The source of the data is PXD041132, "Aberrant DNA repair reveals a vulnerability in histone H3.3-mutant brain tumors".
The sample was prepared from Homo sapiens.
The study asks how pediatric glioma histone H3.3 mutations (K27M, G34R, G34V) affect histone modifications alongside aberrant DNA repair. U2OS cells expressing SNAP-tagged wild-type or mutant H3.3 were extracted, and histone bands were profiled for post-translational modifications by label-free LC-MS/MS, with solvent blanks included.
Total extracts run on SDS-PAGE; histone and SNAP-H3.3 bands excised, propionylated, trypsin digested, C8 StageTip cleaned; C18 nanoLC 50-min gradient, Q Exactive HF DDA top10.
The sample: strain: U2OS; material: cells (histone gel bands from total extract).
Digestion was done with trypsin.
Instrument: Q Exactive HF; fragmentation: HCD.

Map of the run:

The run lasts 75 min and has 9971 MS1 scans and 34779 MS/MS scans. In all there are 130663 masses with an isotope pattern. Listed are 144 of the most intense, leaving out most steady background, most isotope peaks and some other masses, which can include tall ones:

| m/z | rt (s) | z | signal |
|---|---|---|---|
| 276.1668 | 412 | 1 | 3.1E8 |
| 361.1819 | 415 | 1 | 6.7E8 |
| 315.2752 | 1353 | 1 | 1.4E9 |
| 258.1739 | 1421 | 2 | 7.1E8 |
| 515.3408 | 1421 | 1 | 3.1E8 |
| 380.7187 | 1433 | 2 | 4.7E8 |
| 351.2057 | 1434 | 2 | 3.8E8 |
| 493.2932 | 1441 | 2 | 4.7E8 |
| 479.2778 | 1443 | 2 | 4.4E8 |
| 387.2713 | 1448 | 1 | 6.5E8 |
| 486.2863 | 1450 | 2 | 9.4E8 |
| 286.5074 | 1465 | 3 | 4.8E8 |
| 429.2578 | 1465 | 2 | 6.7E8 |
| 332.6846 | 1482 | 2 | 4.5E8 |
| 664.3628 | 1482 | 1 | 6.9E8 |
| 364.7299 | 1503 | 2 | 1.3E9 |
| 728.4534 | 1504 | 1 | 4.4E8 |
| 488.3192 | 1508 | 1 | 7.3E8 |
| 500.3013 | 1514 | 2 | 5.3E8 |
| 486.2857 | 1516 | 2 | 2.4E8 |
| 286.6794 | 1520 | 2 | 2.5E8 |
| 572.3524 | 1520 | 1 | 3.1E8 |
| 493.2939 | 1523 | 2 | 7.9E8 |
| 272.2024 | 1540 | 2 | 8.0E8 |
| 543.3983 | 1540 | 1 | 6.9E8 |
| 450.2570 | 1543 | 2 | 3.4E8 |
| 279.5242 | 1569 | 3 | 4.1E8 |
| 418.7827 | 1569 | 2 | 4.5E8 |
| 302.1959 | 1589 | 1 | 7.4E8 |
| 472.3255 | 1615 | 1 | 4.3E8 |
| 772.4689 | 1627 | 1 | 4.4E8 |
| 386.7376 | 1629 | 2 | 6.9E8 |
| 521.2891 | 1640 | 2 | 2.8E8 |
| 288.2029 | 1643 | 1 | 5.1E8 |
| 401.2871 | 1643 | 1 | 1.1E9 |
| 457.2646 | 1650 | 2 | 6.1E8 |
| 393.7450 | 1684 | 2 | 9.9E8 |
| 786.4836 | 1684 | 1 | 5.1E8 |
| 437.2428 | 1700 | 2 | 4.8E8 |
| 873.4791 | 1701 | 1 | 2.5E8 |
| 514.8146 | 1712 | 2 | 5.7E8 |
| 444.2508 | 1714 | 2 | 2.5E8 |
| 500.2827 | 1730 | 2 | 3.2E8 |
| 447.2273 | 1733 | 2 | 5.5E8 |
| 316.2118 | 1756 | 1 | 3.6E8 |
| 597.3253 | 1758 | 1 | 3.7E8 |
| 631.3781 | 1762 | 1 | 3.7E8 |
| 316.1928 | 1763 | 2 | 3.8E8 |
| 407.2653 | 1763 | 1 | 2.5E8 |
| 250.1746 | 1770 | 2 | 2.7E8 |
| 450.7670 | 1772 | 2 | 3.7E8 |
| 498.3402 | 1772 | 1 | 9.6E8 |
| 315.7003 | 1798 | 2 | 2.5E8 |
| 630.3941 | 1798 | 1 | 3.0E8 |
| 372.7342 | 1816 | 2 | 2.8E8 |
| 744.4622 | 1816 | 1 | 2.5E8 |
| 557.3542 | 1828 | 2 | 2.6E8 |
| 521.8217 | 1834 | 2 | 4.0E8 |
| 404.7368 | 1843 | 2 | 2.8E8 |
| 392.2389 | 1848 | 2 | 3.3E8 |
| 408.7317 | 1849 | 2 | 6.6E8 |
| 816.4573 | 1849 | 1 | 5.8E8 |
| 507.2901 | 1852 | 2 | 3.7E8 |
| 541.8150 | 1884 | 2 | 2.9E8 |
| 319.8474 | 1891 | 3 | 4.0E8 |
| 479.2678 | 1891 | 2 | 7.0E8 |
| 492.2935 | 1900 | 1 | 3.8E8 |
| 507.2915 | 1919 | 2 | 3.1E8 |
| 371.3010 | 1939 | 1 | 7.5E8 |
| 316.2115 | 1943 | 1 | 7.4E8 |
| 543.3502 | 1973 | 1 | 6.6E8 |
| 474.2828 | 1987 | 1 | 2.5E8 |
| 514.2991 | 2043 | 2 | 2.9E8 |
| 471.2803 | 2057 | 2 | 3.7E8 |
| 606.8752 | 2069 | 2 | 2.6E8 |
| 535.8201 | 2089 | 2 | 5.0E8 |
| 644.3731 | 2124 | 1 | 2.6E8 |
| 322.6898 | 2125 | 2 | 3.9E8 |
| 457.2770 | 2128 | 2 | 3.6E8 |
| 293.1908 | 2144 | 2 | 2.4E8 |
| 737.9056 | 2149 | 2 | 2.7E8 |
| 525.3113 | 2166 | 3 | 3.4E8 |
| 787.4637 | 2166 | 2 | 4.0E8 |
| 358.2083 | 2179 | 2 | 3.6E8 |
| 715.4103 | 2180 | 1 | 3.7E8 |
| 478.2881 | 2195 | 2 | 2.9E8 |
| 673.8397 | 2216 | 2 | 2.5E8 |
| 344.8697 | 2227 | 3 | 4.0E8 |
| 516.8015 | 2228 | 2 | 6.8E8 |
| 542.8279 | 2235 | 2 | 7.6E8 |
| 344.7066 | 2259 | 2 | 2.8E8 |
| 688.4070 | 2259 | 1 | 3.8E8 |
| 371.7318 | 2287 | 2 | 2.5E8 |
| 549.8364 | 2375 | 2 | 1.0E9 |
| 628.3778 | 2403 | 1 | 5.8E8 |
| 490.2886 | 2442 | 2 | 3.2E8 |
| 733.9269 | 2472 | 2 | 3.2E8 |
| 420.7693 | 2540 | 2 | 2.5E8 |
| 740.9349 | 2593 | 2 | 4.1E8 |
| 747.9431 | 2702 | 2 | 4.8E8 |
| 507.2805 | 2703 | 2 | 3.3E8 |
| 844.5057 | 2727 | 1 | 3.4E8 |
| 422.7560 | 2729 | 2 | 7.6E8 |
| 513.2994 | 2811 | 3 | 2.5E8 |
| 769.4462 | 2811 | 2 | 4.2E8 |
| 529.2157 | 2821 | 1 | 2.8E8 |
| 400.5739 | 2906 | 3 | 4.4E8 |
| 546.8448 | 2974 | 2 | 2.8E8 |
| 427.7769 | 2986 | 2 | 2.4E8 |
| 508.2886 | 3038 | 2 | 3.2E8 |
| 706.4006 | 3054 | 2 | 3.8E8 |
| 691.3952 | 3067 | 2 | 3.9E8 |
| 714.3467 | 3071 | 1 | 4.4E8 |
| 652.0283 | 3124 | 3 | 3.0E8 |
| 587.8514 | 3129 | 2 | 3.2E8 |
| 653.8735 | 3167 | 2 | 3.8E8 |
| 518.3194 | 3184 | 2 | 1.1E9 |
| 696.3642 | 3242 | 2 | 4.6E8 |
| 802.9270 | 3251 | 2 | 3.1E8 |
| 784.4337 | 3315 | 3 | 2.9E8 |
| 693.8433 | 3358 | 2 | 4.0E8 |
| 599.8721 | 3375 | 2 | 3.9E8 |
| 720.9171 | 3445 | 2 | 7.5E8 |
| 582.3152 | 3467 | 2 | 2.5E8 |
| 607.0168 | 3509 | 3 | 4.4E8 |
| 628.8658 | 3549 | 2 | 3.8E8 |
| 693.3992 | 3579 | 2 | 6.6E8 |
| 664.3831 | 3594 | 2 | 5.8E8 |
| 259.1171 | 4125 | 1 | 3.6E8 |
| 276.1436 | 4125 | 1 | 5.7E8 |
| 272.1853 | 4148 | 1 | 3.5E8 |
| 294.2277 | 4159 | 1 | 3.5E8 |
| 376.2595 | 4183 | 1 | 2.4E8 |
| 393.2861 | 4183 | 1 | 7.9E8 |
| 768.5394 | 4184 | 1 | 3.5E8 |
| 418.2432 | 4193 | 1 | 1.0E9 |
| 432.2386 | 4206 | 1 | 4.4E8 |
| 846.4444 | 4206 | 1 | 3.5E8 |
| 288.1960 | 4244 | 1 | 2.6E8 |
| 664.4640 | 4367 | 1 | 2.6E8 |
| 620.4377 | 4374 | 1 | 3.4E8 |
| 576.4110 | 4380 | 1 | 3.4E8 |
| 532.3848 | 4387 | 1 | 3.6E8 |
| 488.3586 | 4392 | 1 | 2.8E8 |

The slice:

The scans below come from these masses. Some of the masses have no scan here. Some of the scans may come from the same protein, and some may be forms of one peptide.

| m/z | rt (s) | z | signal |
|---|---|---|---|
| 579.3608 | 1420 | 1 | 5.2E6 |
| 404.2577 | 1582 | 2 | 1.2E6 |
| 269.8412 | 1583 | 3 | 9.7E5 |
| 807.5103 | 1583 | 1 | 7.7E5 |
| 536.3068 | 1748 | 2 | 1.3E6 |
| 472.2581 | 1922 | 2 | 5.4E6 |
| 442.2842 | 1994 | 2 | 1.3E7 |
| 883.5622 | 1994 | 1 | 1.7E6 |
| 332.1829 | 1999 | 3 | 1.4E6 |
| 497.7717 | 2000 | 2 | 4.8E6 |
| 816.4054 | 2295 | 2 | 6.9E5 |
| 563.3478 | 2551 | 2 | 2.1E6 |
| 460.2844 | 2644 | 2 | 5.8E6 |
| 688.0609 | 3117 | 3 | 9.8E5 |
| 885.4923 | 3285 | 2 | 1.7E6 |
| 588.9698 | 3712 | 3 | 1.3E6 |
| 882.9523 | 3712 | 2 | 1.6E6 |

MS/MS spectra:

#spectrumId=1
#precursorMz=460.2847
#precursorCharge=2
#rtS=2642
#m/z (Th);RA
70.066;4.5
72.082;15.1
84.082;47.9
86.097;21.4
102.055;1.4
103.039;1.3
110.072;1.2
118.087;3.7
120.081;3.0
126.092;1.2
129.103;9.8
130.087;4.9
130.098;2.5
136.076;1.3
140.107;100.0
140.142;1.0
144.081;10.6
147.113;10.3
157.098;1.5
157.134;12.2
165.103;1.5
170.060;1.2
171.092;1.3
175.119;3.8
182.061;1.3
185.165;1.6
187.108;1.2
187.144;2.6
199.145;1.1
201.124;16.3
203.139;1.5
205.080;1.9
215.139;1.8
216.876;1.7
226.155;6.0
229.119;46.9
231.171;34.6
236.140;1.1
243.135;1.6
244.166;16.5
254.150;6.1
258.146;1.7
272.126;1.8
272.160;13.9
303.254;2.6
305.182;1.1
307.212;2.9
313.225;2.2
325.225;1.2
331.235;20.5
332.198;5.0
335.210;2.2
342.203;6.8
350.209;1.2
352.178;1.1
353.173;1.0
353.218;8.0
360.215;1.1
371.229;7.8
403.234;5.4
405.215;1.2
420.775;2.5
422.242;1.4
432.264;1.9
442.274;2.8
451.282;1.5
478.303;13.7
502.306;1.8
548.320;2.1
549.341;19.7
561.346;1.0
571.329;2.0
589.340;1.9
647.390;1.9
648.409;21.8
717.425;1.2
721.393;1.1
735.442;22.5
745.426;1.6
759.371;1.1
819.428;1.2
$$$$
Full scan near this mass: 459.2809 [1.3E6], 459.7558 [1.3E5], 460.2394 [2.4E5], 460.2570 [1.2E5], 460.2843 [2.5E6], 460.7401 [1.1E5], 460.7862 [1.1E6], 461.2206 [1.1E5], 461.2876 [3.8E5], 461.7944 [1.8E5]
Peak identities: 147.113 y1; 331.235 y2; 478.303 y3; 549.341 y4; 648.409 y5; 735.442 y6; 272.160 b2; 371.229 b3; 589.340 b5; 129.103 y1-18; 130.087 y1-17; 313.225 y2-18; 717.425 y6-18; 254.150 b2-18; 353.218 b3-18; 571.329 b5-18; 157.134 a1; 244.166 a2; 451.282 parent-18^2; 258.146 int. SVA; 403.234 int. AFK(prop); 405.215 int. SVAF; 502.306 int. VAFK(prop); 72.082 imm. V; 84.082 imm. K-17; 120.081 imm. F
Likeliest peptide: K(prop)SVAFK(prop)K
How sure: highly likely
Protein: Histone H1.0 (H1-0, P07305)

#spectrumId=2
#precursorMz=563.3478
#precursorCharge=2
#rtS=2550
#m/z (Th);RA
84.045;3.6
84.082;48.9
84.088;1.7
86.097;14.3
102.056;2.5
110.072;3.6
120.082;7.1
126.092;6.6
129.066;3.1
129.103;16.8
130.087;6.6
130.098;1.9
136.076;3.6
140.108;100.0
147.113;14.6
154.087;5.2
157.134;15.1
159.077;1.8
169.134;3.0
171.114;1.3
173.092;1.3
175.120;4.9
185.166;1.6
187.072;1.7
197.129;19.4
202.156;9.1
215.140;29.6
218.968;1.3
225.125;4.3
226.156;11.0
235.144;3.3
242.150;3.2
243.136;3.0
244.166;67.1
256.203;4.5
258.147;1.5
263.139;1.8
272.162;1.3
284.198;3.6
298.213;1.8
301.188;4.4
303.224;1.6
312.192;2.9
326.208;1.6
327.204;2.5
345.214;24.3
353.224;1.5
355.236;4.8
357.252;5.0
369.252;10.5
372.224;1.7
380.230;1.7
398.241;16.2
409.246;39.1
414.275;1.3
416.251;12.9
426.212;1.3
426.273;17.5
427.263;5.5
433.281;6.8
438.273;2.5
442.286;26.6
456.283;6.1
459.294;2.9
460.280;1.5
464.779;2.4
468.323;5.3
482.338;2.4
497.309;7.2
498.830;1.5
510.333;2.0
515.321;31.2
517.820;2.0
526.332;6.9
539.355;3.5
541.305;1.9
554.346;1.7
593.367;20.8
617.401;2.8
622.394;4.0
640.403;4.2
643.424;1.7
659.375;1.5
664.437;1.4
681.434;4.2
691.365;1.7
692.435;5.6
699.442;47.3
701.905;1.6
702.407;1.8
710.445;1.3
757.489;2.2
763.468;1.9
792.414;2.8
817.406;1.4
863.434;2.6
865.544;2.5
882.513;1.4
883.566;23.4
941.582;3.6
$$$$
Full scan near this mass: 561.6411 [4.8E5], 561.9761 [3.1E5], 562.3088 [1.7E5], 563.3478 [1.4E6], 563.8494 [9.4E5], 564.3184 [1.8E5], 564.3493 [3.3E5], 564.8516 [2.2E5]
Peak identities: 147.113 y1; 244.166 y2; 345.214 y3; 416.251 y4; 515.321 y5; 699.442 y6; 883.566 y7; 442.286 y7^2; 498.830 y8^2; 243.136 b2; 710.445 b5; 129.103 y1-18; 130.087 y1-17; 226.156 y2-18; 327.204 y3-18; 398.241 y4-18; 497.309 y5-18; 681.434 y6-18; 433.281 y7-18^2; 225.125 b2-18; 409.246 b3-18; 593.367 b4-18; 692.435 b5-18; 763.468 b6-18; 102.056 a1; 215.140 a2; 554.346 parent-18^2; 171.114 int. VA; 173.092 int. AT; 256.203 int. K(prop)V-28; 272.162 int. VAT; 284.198 int. K(prop)V; 298.213 int. IK(prop); 355.236 int. K(prop)VA; 369.252 int. K(prop)K(prop); 456.283 int. K(prop)VAT; 468.323 int. K(prop)K(prop)V; 482.338 int. IK(prop)K(prop); 539.355 int. K(prop)K(prop)VA; 84.045 imm. E-18; 84.082 imm. K-17; 86.097 imm. L/I
Likeliest peptide: EIK(prop)K(prop)VATPK
How sure: highly likely
Protein: Histone H1.0 (H1-0, P07305)

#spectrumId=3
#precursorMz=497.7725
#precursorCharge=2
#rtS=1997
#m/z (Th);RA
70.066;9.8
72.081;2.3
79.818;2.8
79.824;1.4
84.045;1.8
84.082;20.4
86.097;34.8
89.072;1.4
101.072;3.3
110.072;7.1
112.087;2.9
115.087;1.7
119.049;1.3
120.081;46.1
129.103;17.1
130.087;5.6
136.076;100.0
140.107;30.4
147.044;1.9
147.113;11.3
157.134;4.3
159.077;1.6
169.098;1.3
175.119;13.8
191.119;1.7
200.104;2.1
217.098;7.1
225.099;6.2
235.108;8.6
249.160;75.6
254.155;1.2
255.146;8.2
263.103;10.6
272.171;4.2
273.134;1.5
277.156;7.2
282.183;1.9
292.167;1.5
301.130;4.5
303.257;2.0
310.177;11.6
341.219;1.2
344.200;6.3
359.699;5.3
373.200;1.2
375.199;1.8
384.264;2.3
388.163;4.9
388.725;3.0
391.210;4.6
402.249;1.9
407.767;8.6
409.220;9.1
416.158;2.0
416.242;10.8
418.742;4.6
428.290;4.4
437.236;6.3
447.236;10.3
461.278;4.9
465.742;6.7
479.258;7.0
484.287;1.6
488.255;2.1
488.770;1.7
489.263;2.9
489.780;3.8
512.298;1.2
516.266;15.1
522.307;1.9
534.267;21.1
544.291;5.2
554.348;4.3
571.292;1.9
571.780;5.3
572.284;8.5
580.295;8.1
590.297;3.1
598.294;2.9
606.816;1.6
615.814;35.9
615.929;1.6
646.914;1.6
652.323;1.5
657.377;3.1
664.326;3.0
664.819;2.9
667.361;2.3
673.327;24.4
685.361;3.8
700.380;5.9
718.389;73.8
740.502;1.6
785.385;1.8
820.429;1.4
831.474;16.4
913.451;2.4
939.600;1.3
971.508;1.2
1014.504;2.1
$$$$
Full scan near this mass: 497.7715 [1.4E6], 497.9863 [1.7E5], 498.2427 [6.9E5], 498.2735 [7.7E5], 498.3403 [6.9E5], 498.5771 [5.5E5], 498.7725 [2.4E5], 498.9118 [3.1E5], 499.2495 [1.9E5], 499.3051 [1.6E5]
Peak identities: 147.113 y1; 310.177 y2; 447.236 y3; 534.267 y4; 718.389 y5; 359.699 y5^2; 831.474 y6; 416.242 y6^2; 277.156 b2; 461.278 b3; 129.103 y1-18; 130.087 y1-17; 292.167 y2-18; 700.380 y5-18; 667.361 b5-18; 249.160 a2; 488.770 parent-18^2; 489.263 parent-17^2; 225.099 int. SH; 273.134 int. HY-28; 301.130 int. HY; 388.163 int. SHY; 391.210 int. K(prop)SH-18; 409.220 int. K(prop)SH; 522.307 int. IK(prop)SH; 572.284 int. K(prop)SHY; 84.082 imm. K-17; 86.097 imm. L/I; 110.072 imm. H; 136.076 imm. Y
Likeliest peptide: YIK(prop)SHYK
How sure: highly likely
Protein: Histone H1.0 (H1-0, P07305)

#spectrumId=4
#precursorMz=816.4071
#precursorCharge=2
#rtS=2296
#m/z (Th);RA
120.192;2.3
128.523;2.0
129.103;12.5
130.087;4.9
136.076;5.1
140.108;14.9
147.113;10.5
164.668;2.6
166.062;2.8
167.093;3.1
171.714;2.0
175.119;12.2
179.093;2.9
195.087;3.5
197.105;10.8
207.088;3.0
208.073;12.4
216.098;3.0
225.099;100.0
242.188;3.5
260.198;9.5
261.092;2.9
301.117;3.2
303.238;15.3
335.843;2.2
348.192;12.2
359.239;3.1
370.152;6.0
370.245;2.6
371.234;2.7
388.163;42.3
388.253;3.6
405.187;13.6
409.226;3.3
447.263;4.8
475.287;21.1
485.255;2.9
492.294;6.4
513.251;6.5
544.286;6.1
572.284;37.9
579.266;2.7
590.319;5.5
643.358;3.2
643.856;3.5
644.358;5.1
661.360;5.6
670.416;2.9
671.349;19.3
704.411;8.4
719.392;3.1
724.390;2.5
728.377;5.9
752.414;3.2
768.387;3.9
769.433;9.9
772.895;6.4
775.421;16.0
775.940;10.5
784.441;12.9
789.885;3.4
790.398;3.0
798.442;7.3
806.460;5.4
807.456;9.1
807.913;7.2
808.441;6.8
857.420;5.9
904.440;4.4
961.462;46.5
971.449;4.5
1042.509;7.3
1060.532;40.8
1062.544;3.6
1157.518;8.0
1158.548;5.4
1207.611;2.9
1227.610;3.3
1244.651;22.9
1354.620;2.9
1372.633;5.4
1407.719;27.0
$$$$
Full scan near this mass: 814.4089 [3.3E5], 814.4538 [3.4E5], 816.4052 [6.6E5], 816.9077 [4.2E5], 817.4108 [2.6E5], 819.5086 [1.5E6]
Peak identities: 147.113 y1; 260.198 y2; 388.253 y3; 475.287 y4; 590.319 y5; 661.360 y6; 904.440 y8; 961.462 y9; 1060.532 y10; 1244.651 y11; 1407.719 y12; 772.895 y13^2; 225.099 b2; 388.163 b3; 572.284 b4; 671.349 b5; 728.377 b6; 857.420 b7; 971.449 b8; 1042.509 b9; 1157.518 b10; 579.266 b10^2; 1372.633 b12; 129.103 y1-18; 130.087 y1-17; 242.188 y2-18; 370.245 y3-18; 371.234 y3-17; 1227.610 y11-17; 207.088 b2-18; 370.152 b3-18; 1354.620 b12-18; 197.105 a2; 544.286 a4; 643.358 a5; 216.098 int. SQ; 301.117 int. GEN; 348.192 int. YK(prop); 447.263 int. YK(prop)V; 485.255 int. HYK(prop); 136.076 imm. Y
Likeliest peptide: SHYK(prop)VGENADSQIK
How sure: highly likely
Protein: Histone H1.0 (H1-0, P07305)

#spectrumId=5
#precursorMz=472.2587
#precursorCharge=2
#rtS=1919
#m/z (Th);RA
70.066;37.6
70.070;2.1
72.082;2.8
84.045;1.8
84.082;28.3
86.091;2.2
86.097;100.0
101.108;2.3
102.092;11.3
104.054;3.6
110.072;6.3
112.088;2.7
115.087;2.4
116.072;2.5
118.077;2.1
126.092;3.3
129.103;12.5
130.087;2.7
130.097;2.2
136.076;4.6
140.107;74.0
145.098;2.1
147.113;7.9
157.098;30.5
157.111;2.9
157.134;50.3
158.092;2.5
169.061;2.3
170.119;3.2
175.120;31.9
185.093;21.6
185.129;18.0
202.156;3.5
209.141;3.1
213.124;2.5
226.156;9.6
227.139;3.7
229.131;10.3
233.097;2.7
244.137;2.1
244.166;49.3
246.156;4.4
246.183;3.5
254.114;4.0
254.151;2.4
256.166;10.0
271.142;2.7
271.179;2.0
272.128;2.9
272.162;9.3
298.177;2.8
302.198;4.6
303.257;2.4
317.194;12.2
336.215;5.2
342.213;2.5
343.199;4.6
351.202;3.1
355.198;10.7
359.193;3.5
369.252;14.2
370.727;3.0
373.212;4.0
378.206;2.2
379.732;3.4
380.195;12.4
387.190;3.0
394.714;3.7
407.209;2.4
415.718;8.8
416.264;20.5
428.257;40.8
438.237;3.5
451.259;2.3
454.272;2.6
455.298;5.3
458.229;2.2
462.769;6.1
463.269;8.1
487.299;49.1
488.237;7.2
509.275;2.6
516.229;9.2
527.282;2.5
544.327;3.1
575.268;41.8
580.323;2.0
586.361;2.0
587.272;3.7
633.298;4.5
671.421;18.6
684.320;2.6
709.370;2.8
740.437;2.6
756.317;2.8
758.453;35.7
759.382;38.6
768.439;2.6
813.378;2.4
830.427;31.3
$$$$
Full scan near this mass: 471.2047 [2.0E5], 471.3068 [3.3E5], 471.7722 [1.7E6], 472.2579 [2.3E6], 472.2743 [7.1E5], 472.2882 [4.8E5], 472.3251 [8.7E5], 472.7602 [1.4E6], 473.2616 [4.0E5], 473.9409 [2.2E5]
Peak identities: 147.113 y1; 244.166 y2; 373.212 y3; 488.237 y4; 575.268 y5; 380.195 y6^2; 830.427 y7; 415.718 y7^2; 185.129 b2; 369.252 b3; 129.103 y1-18; 130.087 y1-17; 226.156 y2-18; 227.139 y2-17; 355.198 y3-18; 407.209 y7-17^2; 157.134 a2; 254.151 int. K(prop)S-18; 256.166 int. AK(prop); 272.162 int. K(prop)S; 343.199 int. AK(prop)S; 387.190 int. K(prop)SD; 458.229 int. AK(prop)SD; 516.229 int. K(prop)SDE; 70.066 imm. P; 84.045 imm. E-18; 84.082 imm. K-17; 86.097 imm. L/I; 101.108 imm. K
Likeliest peptide: LAK(prop)SDEPK
How sure: highly likely
Protein: Histone H1.0 (H1-0, P07305)

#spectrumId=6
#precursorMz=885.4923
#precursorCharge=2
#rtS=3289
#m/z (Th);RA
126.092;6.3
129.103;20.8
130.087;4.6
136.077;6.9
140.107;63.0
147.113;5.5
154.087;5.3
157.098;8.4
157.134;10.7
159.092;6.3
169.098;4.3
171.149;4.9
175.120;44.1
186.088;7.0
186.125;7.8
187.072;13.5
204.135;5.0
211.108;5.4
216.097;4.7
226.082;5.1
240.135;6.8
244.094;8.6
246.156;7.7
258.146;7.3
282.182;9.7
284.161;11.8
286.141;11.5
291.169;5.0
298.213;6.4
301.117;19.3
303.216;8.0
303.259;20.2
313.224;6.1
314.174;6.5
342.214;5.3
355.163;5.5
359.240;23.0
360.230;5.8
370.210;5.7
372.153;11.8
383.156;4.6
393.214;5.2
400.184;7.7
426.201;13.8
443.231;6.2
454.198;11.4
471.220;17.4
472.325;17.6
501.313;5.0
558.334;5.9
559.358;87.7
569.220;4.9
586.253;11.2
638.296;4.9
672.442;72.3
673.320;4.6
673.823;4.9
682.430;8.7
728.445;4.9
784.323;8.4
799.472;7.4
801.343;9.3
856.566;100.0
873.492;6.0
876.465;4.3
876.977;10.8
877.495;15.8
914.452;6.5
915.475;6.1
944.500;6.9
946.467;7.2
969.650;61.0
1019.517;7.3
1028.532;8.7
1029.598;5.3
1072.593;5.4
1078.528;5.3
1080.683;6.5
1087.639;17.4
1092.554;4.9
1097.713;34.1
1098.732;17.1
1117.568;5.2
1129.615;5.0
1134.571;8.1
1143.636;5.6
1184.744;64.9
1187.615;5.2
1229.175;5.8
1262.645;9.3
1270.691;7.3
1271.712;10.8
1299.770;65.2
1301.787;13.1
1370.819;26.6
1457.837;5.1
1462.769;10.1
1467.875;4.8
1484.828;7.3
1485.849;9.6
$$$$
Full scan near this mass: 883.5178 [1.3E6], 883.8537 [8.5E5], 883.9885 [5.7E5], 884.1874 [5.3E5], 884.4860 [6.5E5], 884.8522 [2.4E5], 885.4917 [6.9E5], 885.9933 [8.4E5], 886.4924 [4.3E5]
Peak identities: 175.120 y1; 359.240 y2; 472.325 y3; 559.358 y4; 672.442 y5; 856.566 y6; 969.650 y7; 1097.713 y8; 1184.744 y9; 1299.770 y10; 1370.819 y11; 157.098 b2; 286.141 b3; 400.184 b4; 471.220 b5; 586.253 b6; 801.343 b8; 342.214 y2-17; 1080.683 y8-17; 383.156 b4-17; 454.198 b5-17; 569.220 b6-17; 784.323 b8-17; 129.103 a2; 258.146 a3; 876.977 parent-17^2; 186.088 int. NA; 187.072 int. GE; 216.097 int. SQ; 226.082 int. EN-18; 244.094 int. EN; 298.213 int. IK(prop); 301.117 int. GEN; 372.153 int. GENA
Likeliest peptide: VGENADSQIK(prop)LSIK(prop)R
How sure: highly likely
Protein: Histone H1.0 (H1-0, P07305)

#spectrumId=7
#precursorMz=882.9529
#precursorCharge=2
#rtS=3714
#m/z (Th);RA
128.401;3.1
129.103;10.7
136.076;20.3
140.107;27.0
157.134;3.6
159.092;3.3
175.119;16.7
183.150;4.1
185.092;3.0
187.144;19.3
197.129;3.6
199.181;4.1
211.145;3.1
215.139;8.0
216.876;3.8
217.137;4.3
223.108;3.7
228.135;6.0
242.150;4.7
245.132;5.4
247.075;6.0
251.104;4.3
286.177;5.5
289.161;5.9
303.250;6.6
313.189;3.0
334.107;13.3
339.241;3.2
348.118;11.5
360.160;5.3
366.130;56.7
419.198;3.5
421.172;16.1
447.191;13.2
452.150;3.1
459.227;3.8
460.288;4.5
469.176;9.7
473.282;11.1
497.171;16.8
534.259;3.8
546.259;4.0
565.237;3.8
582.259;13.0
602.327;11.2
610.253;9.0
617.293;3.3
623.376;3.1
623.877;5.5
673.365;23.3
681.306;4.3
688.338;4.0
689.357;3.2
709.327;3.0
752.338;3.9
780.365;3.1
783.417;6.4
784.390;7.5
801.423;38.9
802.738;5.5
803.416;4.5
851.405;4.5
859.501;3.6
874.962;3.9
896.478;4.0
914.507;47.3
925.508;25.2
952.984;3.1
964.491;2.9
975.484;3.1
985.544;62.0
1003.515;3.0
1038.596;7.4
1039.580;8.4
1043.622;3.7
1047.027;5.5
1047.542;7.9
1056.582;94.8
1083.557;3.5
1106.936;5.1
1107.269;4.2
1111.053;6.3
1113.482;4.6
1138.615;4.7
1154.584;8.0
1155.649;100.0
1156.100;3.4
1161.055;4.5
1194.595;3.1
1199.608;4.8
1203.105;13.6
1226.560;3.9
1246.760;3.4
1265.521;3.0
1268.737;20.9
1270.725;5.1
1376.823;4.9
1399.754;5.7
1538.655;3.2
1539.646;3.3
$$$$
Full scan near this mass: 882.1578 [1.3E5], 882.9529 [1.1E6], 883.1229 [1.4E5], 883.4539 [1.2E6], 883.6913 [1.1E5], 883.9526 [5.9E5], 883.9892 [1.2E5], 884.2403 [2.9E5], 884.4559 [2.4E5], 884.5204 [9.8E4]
Peak identities: 175.119 y1; 289.161 y2; 473.282 y3; 602.327 y4; 673.365 y5; 801.423 y6; 914.507 y7; 985.544 y8; 1056.582 y9; 1155.649 y10; 1268.737 y11; 251.104 b2; 366.130 b3; 497.171 b4; 610.253 b5; 709.327 b6; 780.365 b7; 851.405 b8; 964.491 b9; 783.417 y6-18; 784.390 y6-17; 1138.615 y10-17; 348.118 b3-18; 223.108 a2; 469.176 a4; 582.259 a5; 217.137 int. MI-28; 242.150 int. IQ; 245.132 int. MI; 247.075 int. DM; 313.189 int. AIQ; 334.107 int. SDM; 360.160 int. DMI; 447.191 int. SDMI; 459.227 int. DMIV; 136.076 imm. Y
Likeliest peptide: YSDMIVAAIQAEK(prop)NR
How sure: highly likely
Protein: Histone H1.0 (H1-0, P07305)

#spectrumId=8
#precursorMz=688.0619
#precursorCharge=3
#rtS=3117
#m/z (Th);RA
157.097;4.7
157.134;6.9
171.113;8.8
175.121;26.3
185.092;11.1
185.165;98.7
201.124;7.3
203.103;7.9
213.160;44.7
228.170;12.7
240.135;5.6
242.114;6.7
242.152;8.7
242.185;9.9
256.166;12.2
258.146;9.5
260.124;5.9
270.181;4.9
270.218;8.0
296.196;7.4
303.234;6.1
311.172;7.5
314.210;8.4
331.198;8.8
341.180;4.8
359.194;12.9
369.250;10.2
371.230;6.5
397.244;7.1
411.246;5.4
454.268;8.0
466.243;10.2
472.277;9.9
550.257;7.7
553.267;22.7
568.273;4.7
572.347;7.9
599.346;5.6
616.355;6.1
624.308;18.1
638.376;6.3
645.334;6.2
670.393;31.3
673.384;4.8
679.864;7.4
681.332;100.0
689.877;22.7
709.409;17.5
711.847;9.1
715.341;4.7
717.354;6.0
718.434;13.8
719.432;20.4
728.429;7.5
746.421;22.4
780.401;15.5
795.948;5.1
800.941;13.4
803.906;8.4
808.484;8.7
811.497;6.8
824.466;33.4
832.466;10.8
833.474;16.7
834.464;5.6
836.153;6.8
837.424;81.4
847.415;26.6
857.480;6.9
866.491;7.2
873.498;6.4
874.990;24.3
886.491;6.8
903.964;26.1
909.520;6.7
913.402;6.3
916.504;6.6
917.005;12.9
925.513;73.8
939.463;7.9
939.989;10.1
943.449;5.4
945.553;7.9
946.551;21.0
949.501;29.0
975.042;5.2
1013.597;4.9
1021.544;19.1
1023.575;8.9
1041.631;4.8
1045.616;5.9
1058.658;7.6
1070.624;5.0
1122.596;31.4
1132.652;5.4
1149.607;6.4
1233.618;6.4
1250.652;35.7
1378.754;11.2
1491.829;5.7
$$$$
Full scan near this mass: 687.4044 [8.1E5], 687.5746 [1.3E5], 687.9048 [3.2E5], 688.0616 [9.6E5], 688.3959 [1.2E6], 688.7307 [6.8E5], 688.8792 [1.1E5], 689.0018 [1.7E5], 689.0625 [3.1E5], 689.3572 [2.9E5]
Peak identities: 175.121 y1; 466.243 y4; 553.267 y5; 624.308 y6; 681.332 y7; 780.401 y8; 837.424 y9; 1021.544 y10; 1122.596 y11; 1250.652 y12; 1378.754 y13; 689.877 y13^2; 1491.829 y14; 746.421 y14^2; 795.948 y15^2; 824.466 y16^2; 874.990 y17^2; 925.513 y18^2; 975.042 y19^2; 213.160 b2; 314.210 b3; 472.277 b5; 1041.631 b10; 1233.618 y12-17; 916.504 y18-18^2; 917.005 y18-17^2; 296.196 b3-18; 397.244 b4-18; 454.268 b5-18; 185.165 a2; 157.097 int. GV; 185.092 int. TT-18; 201.124 int. VT; 203.103 int. TT; 240.135 int. TGV-18; 242.114 int. TTG-18; 242.152 int. K(prop)G; 242.185 int. LK; 258.146 int. TGV; 260.124 int. TTG; 270.181 int. GVL; 359.194 int. VTTG; 371.230 int. TGVL
Likeliest peptide: LVTTGVLKQTK(prop)GVGASGSFR
How sure: highly likely
Protein: Histone H1.0 (H1-0, P07305)

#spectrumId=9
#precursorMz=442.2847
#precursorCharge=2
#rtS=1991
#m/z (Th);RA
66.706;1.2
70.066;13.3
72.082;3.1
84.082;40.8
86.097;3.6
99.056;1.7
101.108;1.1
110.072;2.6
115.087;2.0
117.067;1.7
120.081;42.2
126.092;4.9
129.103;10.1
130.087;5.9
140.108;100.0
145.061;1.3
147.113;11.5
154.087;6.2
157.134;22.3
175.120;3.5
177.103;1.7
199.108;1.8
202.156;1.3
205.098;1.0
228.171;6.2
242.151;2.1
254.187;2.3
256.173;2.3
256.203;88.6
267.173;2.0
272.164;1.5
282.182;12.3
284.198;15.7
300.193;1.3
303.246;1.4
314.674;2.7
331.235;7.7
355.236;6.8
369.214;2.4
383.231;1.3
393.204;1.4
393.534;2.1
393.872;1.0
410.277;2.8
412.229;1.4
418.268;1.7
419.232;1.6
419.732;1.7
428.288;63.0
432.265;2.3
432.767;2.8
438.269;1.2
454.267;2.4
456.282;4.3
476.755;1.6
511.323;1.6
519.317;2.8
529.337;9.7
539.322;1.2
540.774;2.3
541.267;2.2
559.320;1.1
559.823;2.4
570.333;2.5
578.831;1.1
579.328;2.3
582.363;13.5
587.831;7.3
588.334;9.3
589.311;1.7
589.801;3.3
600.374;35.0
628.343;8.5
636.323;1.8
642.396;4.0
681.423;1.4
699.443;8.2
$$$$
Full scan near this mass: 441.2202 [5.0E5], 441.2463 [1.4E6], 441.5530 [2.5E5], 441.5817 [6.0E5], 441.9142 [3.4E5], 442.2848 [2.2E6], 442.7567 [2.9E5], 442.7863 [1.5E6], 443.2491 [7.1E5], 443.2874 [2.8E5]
Peak identities: 147.113 y1; 331.235 y2; 428.288 y3; 529.337 y4; 600.374 y5; 699.443 y6; 284.198 b2; 355.236 b3; 456.282 b4; 129.103 y1-18; 130.087 y1-17; 410.277 y3-18; 511.323 y4-18; 582.363 y5-18; 267.173 b2-17; 438.269 b4-18; 157.134 a1; 256.203 a2; 199.108 int. TP; 254.187 int. PK(prop)-28; 272.164 int. VAT; 282.182 int. PK(prop); 369.214 int. VATP; 383.231 int. TPK(prop); 454.267 int. ATPK(prop); 70.066 imm. P; 72.082 imm. V; 84.082 imm. K-17; 101.108 imm. K
Likeliest peptide: K(prop)VATPK(prop)K
How sure: highly likely
Protein: Histone H1.0 (H1-0, P07305)

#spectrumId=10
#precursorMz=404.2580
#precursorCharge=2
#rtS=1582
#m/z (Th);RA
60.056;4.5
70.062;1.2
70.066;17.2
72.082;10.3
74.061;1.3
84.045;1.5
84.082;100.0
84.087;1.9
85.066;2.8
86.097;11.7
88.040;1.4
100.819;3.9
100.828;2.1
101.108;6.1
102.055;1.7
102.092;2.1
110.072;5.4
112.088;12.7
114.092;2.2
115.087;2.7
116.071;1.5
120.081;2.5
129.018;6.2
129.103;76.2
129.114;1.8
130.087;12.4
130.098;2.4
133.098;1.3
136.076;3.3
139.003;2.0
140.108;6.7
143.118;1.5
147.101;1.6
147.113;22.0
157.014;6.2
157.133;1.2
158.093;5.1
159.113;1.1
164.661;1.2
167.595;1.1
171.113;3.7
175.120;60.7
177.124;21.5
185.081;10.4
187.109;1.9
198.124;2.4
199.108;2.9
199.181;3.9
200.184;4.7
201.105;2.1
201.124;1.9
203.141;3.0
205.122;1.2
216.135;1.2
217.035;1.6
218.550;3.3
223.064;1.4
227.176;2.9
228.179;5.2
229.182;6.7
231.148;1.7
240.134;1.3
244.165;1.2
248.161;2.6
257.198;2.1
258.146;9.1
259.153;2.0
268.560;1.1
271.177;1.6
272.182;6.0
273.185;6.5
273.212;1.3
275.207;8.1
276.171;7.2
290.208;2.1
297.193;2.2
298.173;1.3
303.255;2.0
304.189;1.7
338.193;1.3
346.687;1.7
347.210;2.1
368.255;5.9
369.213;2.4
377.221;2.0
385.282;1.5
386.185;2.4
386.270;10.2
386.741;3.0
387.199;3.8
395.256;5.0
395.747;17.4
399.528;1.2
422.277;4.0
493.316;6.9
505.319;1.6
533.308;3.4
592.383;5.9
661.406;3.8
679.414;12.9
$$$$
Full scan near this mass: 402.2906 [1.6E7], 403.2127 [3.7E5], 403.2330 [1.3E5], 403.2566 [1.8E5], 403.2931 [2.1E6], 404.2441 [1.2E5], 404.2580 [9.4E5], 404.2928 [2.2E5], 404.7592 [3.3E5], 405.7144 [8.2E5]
Peak identities: 147.113 y1; 275.207 y2; 422.277 y3; 493.316 y4; 592.383 y5; 679.414 y6; 216.135 b2; 533.308 b5; 661.406 b6; 129.103 y1-18; 130.087 y1-17; 257.198 y2-18; 198.124 b2-18; 199.108 b2-17; 297.193 b3-18; 298.173 b3-17; 369.213 b4-17; 101.108 a1; 505.319 a5; 395.256 parent-18^2; 395.747 parent-17^2; 240.134 int. SVA-18; 258.146 int. SVA; 347.210 int. AFK; 72.082 imm. V; 84.082 imm. K-17; 120.081 imm. F
Likeliest peptide: KSVAFKK
How sure: almost certain
Protein: Histone H1.0 (H1-0, P07305)

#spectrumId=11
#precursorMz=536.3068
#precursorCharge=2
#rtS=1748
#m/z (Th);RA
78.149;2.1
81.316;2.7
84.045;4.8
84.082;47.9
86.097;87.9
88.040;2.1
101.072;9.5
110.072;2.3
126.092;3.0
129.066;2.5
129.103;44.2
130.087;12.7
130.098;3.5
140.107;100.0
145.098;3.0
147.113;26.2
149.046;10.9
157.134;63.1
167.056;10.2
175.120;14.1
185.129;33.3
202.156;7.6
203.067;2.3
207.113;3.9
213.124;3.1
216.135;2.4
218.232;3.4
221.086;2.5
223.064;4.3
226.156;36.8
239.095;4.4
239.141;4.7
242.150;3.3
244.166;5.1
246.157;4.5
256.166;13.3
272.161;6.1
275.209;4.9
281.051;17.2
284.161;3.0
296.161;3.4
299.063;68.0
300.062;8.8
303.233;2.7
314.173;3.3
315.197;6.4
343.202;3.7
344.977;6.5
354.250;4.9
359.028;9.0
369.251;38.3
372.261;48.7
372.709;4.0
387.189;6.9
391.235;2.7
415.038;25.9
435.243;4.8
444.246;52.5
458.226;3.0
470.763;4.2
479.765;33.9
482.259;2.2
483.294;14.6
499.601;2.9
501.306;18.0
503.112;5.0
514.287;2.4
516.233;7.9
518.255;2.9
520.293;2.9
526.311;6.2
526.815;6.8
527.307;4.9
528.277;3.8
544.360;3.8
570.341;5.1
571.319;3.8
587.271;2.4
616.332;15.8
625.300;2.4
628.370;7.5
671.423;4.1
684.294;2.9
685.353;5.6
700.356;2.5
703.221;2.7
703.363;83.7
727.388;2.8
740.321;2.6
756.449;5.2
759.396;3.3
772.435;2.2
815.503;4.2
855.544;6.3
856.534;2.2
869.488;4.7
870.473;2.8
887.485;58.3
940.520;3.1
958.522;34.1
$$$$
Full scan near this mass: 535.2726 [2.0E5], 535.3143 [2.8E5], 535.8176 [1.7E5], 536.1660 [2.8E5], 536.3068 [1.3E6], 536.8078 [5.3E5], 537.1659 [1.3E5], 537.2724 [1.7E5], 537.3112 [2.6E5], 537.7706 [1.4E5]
Compared with scan 5, the neutral mass is about 128.10 Da heavier. The peaks in common include that scan's b2, b3 and y1. Shifted by that mass, divided by the ion's charge: scan 5's y2 to 372.261 (y3 here), y3 to 501.306 (y4 here), y4 to 616.332 (y5 here), y5 to 703.363 (y6 here), y6^2 to 444.246 (y7^2 here).
Peak identities: 147.113 y1; 275.209 y2; 372.261 y3; 501.306 y4; 616.332 y5; 703.363 y6; 887.485 y7; 444.246 y7^2; 958.522 y8; 479.765 y8^2; 185.129 b2; 369.251 b3; 700.356 b6; 129.103 y1-18; 130.087 y1-17; 354.250 y3-18; 483.294 y4-18; 242.150 y4-18^2; 685.353 y6-18; 435.243 y7-18^2; 940.520 y8-18; 470.763 y8-18^2; 157.134 a2; 527.307 parent-18^2; 203.067 int. SD; 226.156 int. PK; 244.166 int. K(prop)S-28; 256.166 int. AK(prop); 272.161 int. K(prop)S; 387.189 int. K(prop)SD; 458.226 int. AK(prop)SD; 516.233 int. K(prop)SDE; 84.045 imm. E-18; 84.082 imm. K-17; 86.097 imm. L/I; 88.040 imm. D
Likeliest peptide: LAK(prop)SDEPKK
How sure: highly likely
Protein: Histone H1.0 (H1-0, P07305)

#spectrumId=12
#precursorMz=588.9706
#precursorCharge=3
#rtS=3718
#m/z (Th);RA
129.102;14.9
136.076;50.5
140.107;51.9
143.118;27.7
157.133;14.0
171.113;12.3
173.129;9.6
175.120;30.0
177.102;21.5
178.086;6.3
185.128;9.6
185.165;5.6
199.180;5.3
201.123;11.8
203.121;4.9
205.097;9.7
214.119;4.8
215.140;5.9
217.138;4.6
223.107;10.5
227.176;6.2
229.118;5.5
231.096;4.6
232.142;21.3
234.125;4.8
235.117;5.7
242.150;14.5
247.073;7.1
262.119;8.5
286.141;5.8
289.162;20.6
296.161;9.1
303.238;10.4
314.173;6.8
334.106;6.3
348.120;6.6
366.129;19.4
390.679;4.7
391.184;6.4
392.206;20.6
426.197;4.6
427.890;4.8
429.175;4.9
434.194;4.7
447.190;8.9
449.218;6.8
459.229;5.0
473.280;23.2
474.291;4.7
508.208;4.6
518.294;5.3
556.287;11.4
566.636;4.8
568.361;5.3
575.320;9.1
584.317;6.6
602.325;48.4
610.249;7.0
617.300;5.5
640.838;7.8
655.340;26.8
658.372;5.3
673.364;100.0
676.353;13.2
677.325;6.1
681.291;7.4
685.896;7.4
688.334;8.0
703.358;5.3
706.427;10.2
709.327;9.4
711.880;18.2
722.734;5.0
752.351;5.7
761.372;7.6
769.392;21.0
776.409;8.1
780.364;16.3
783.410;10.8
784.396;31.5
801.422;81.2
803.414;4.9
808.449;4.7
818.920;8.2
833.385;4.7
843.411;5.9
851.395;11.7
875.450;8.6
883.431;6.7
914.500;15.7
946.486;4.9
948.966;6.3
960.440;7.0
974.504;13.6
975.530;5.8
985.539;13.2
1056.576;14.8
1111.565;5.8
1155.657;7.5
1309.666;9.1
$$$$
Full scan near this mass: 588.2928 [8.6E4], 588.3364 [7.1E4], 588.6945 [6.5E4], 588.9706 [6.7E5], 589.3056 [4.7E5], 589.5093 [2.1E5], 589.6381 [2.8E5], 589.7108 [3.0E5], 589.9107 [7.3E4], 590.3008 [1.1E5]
Same neutral mass as scan 7, at another charge and at about the same time. The peaks in common include that scan's y3, y4, y5, y6, y7, y8, y9 and y10.
Peak identities: 175.120 y1; 289.162 y2; 473.280 y3; 602.325 y4; 673.364 y5; 801.422 y6; 914.500 y7; 985.539 y8; 1056.576 y9; 1155.657 y10; 366.129 b3; 610.249 b5; 709.327 b6; 780.364 b7; 851.395 b8; 584.317 y4-18; 655.340 y5-18; 783.410 y6-18; 784.396 y6-17; 392.206 y6-18^2; 348.120 b3-18; 833.385 b8-18; 946.486 b9-18; 223.107 a2; 143.118 int. VA-28; 157.133 int. AI-28; 171.113 int. VA; 185.128 int. AI; 242.150 int. IQ; 247.073 int. DM; 296.161 int. EK(prop)-18; 314.173 int. EK(prop); 334.106 int. SDM; 447.190 int. SDMI; 459.229 int. DMIV; 136.076 imm. Y
Likeliest peptide: YSDMIVAAIQAEK(prop)NR
How sure: highly likely
Protein: Histone H1.0 (H1-0, P07305)

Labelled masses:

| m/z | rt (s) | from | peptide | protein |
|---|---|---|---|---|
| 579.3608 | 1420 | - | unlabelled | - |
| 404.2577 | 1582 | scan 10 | KSVAFKK | H1-0 |
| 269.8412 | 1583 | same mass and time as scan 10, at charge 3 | KSVAFKK | H1-0 |
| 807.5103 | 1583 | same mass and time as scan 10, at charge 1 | KSVAFKK | H1-0 |
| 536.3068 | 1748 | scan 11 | LAK(prop)SDEPKK | H1-0 |
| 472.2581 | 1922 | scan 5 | LAK(prop)SDEPK | H1-0 |
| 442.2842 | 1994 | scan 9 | K(prop)VATPK(prop)K | H1-0 |
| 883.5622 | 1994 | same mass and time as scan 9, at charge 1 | K(prop)VATPK(prop)K | H1-0 |
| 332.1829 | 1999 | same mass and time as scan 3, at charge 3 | YIK(prop)SHYK | H1-0 |
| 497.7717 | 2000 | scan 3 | YIK(prop)SHYK | H1-0 |
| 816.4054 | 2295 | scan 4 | SHYK(prop)VGENADSQIK | H1-0 |
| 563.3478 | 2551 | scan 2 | EIK(prop)K(prop)VATPK | H1-0 |
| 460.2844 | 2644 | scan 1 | K(prop)SVAFK(prop)K | H1-0 |
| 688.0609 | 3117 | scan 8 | LVTTGVLKQTK(prop)GVGASGSFR | H1-0 |
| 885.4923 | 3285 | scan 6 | VGENADSQIK(prop)LSIK(prop)R | H1-0 |
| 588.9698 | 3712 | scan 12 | YSDMIVAAIQAEK(prop)NR | H1-0 |
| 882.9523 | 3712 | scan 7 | YSDMIVAAIQAEK(prop)NR | H1-0 |

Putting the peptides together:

- Scans 1, 2, 3, 4, 5, 6, 7, 8, 9, 10, 11 and 12: 10 peptides of Histone H1.0 (H1-0, P07305). These scans cover residues 28-42, 53-109 and 113-122 of its 194 residues.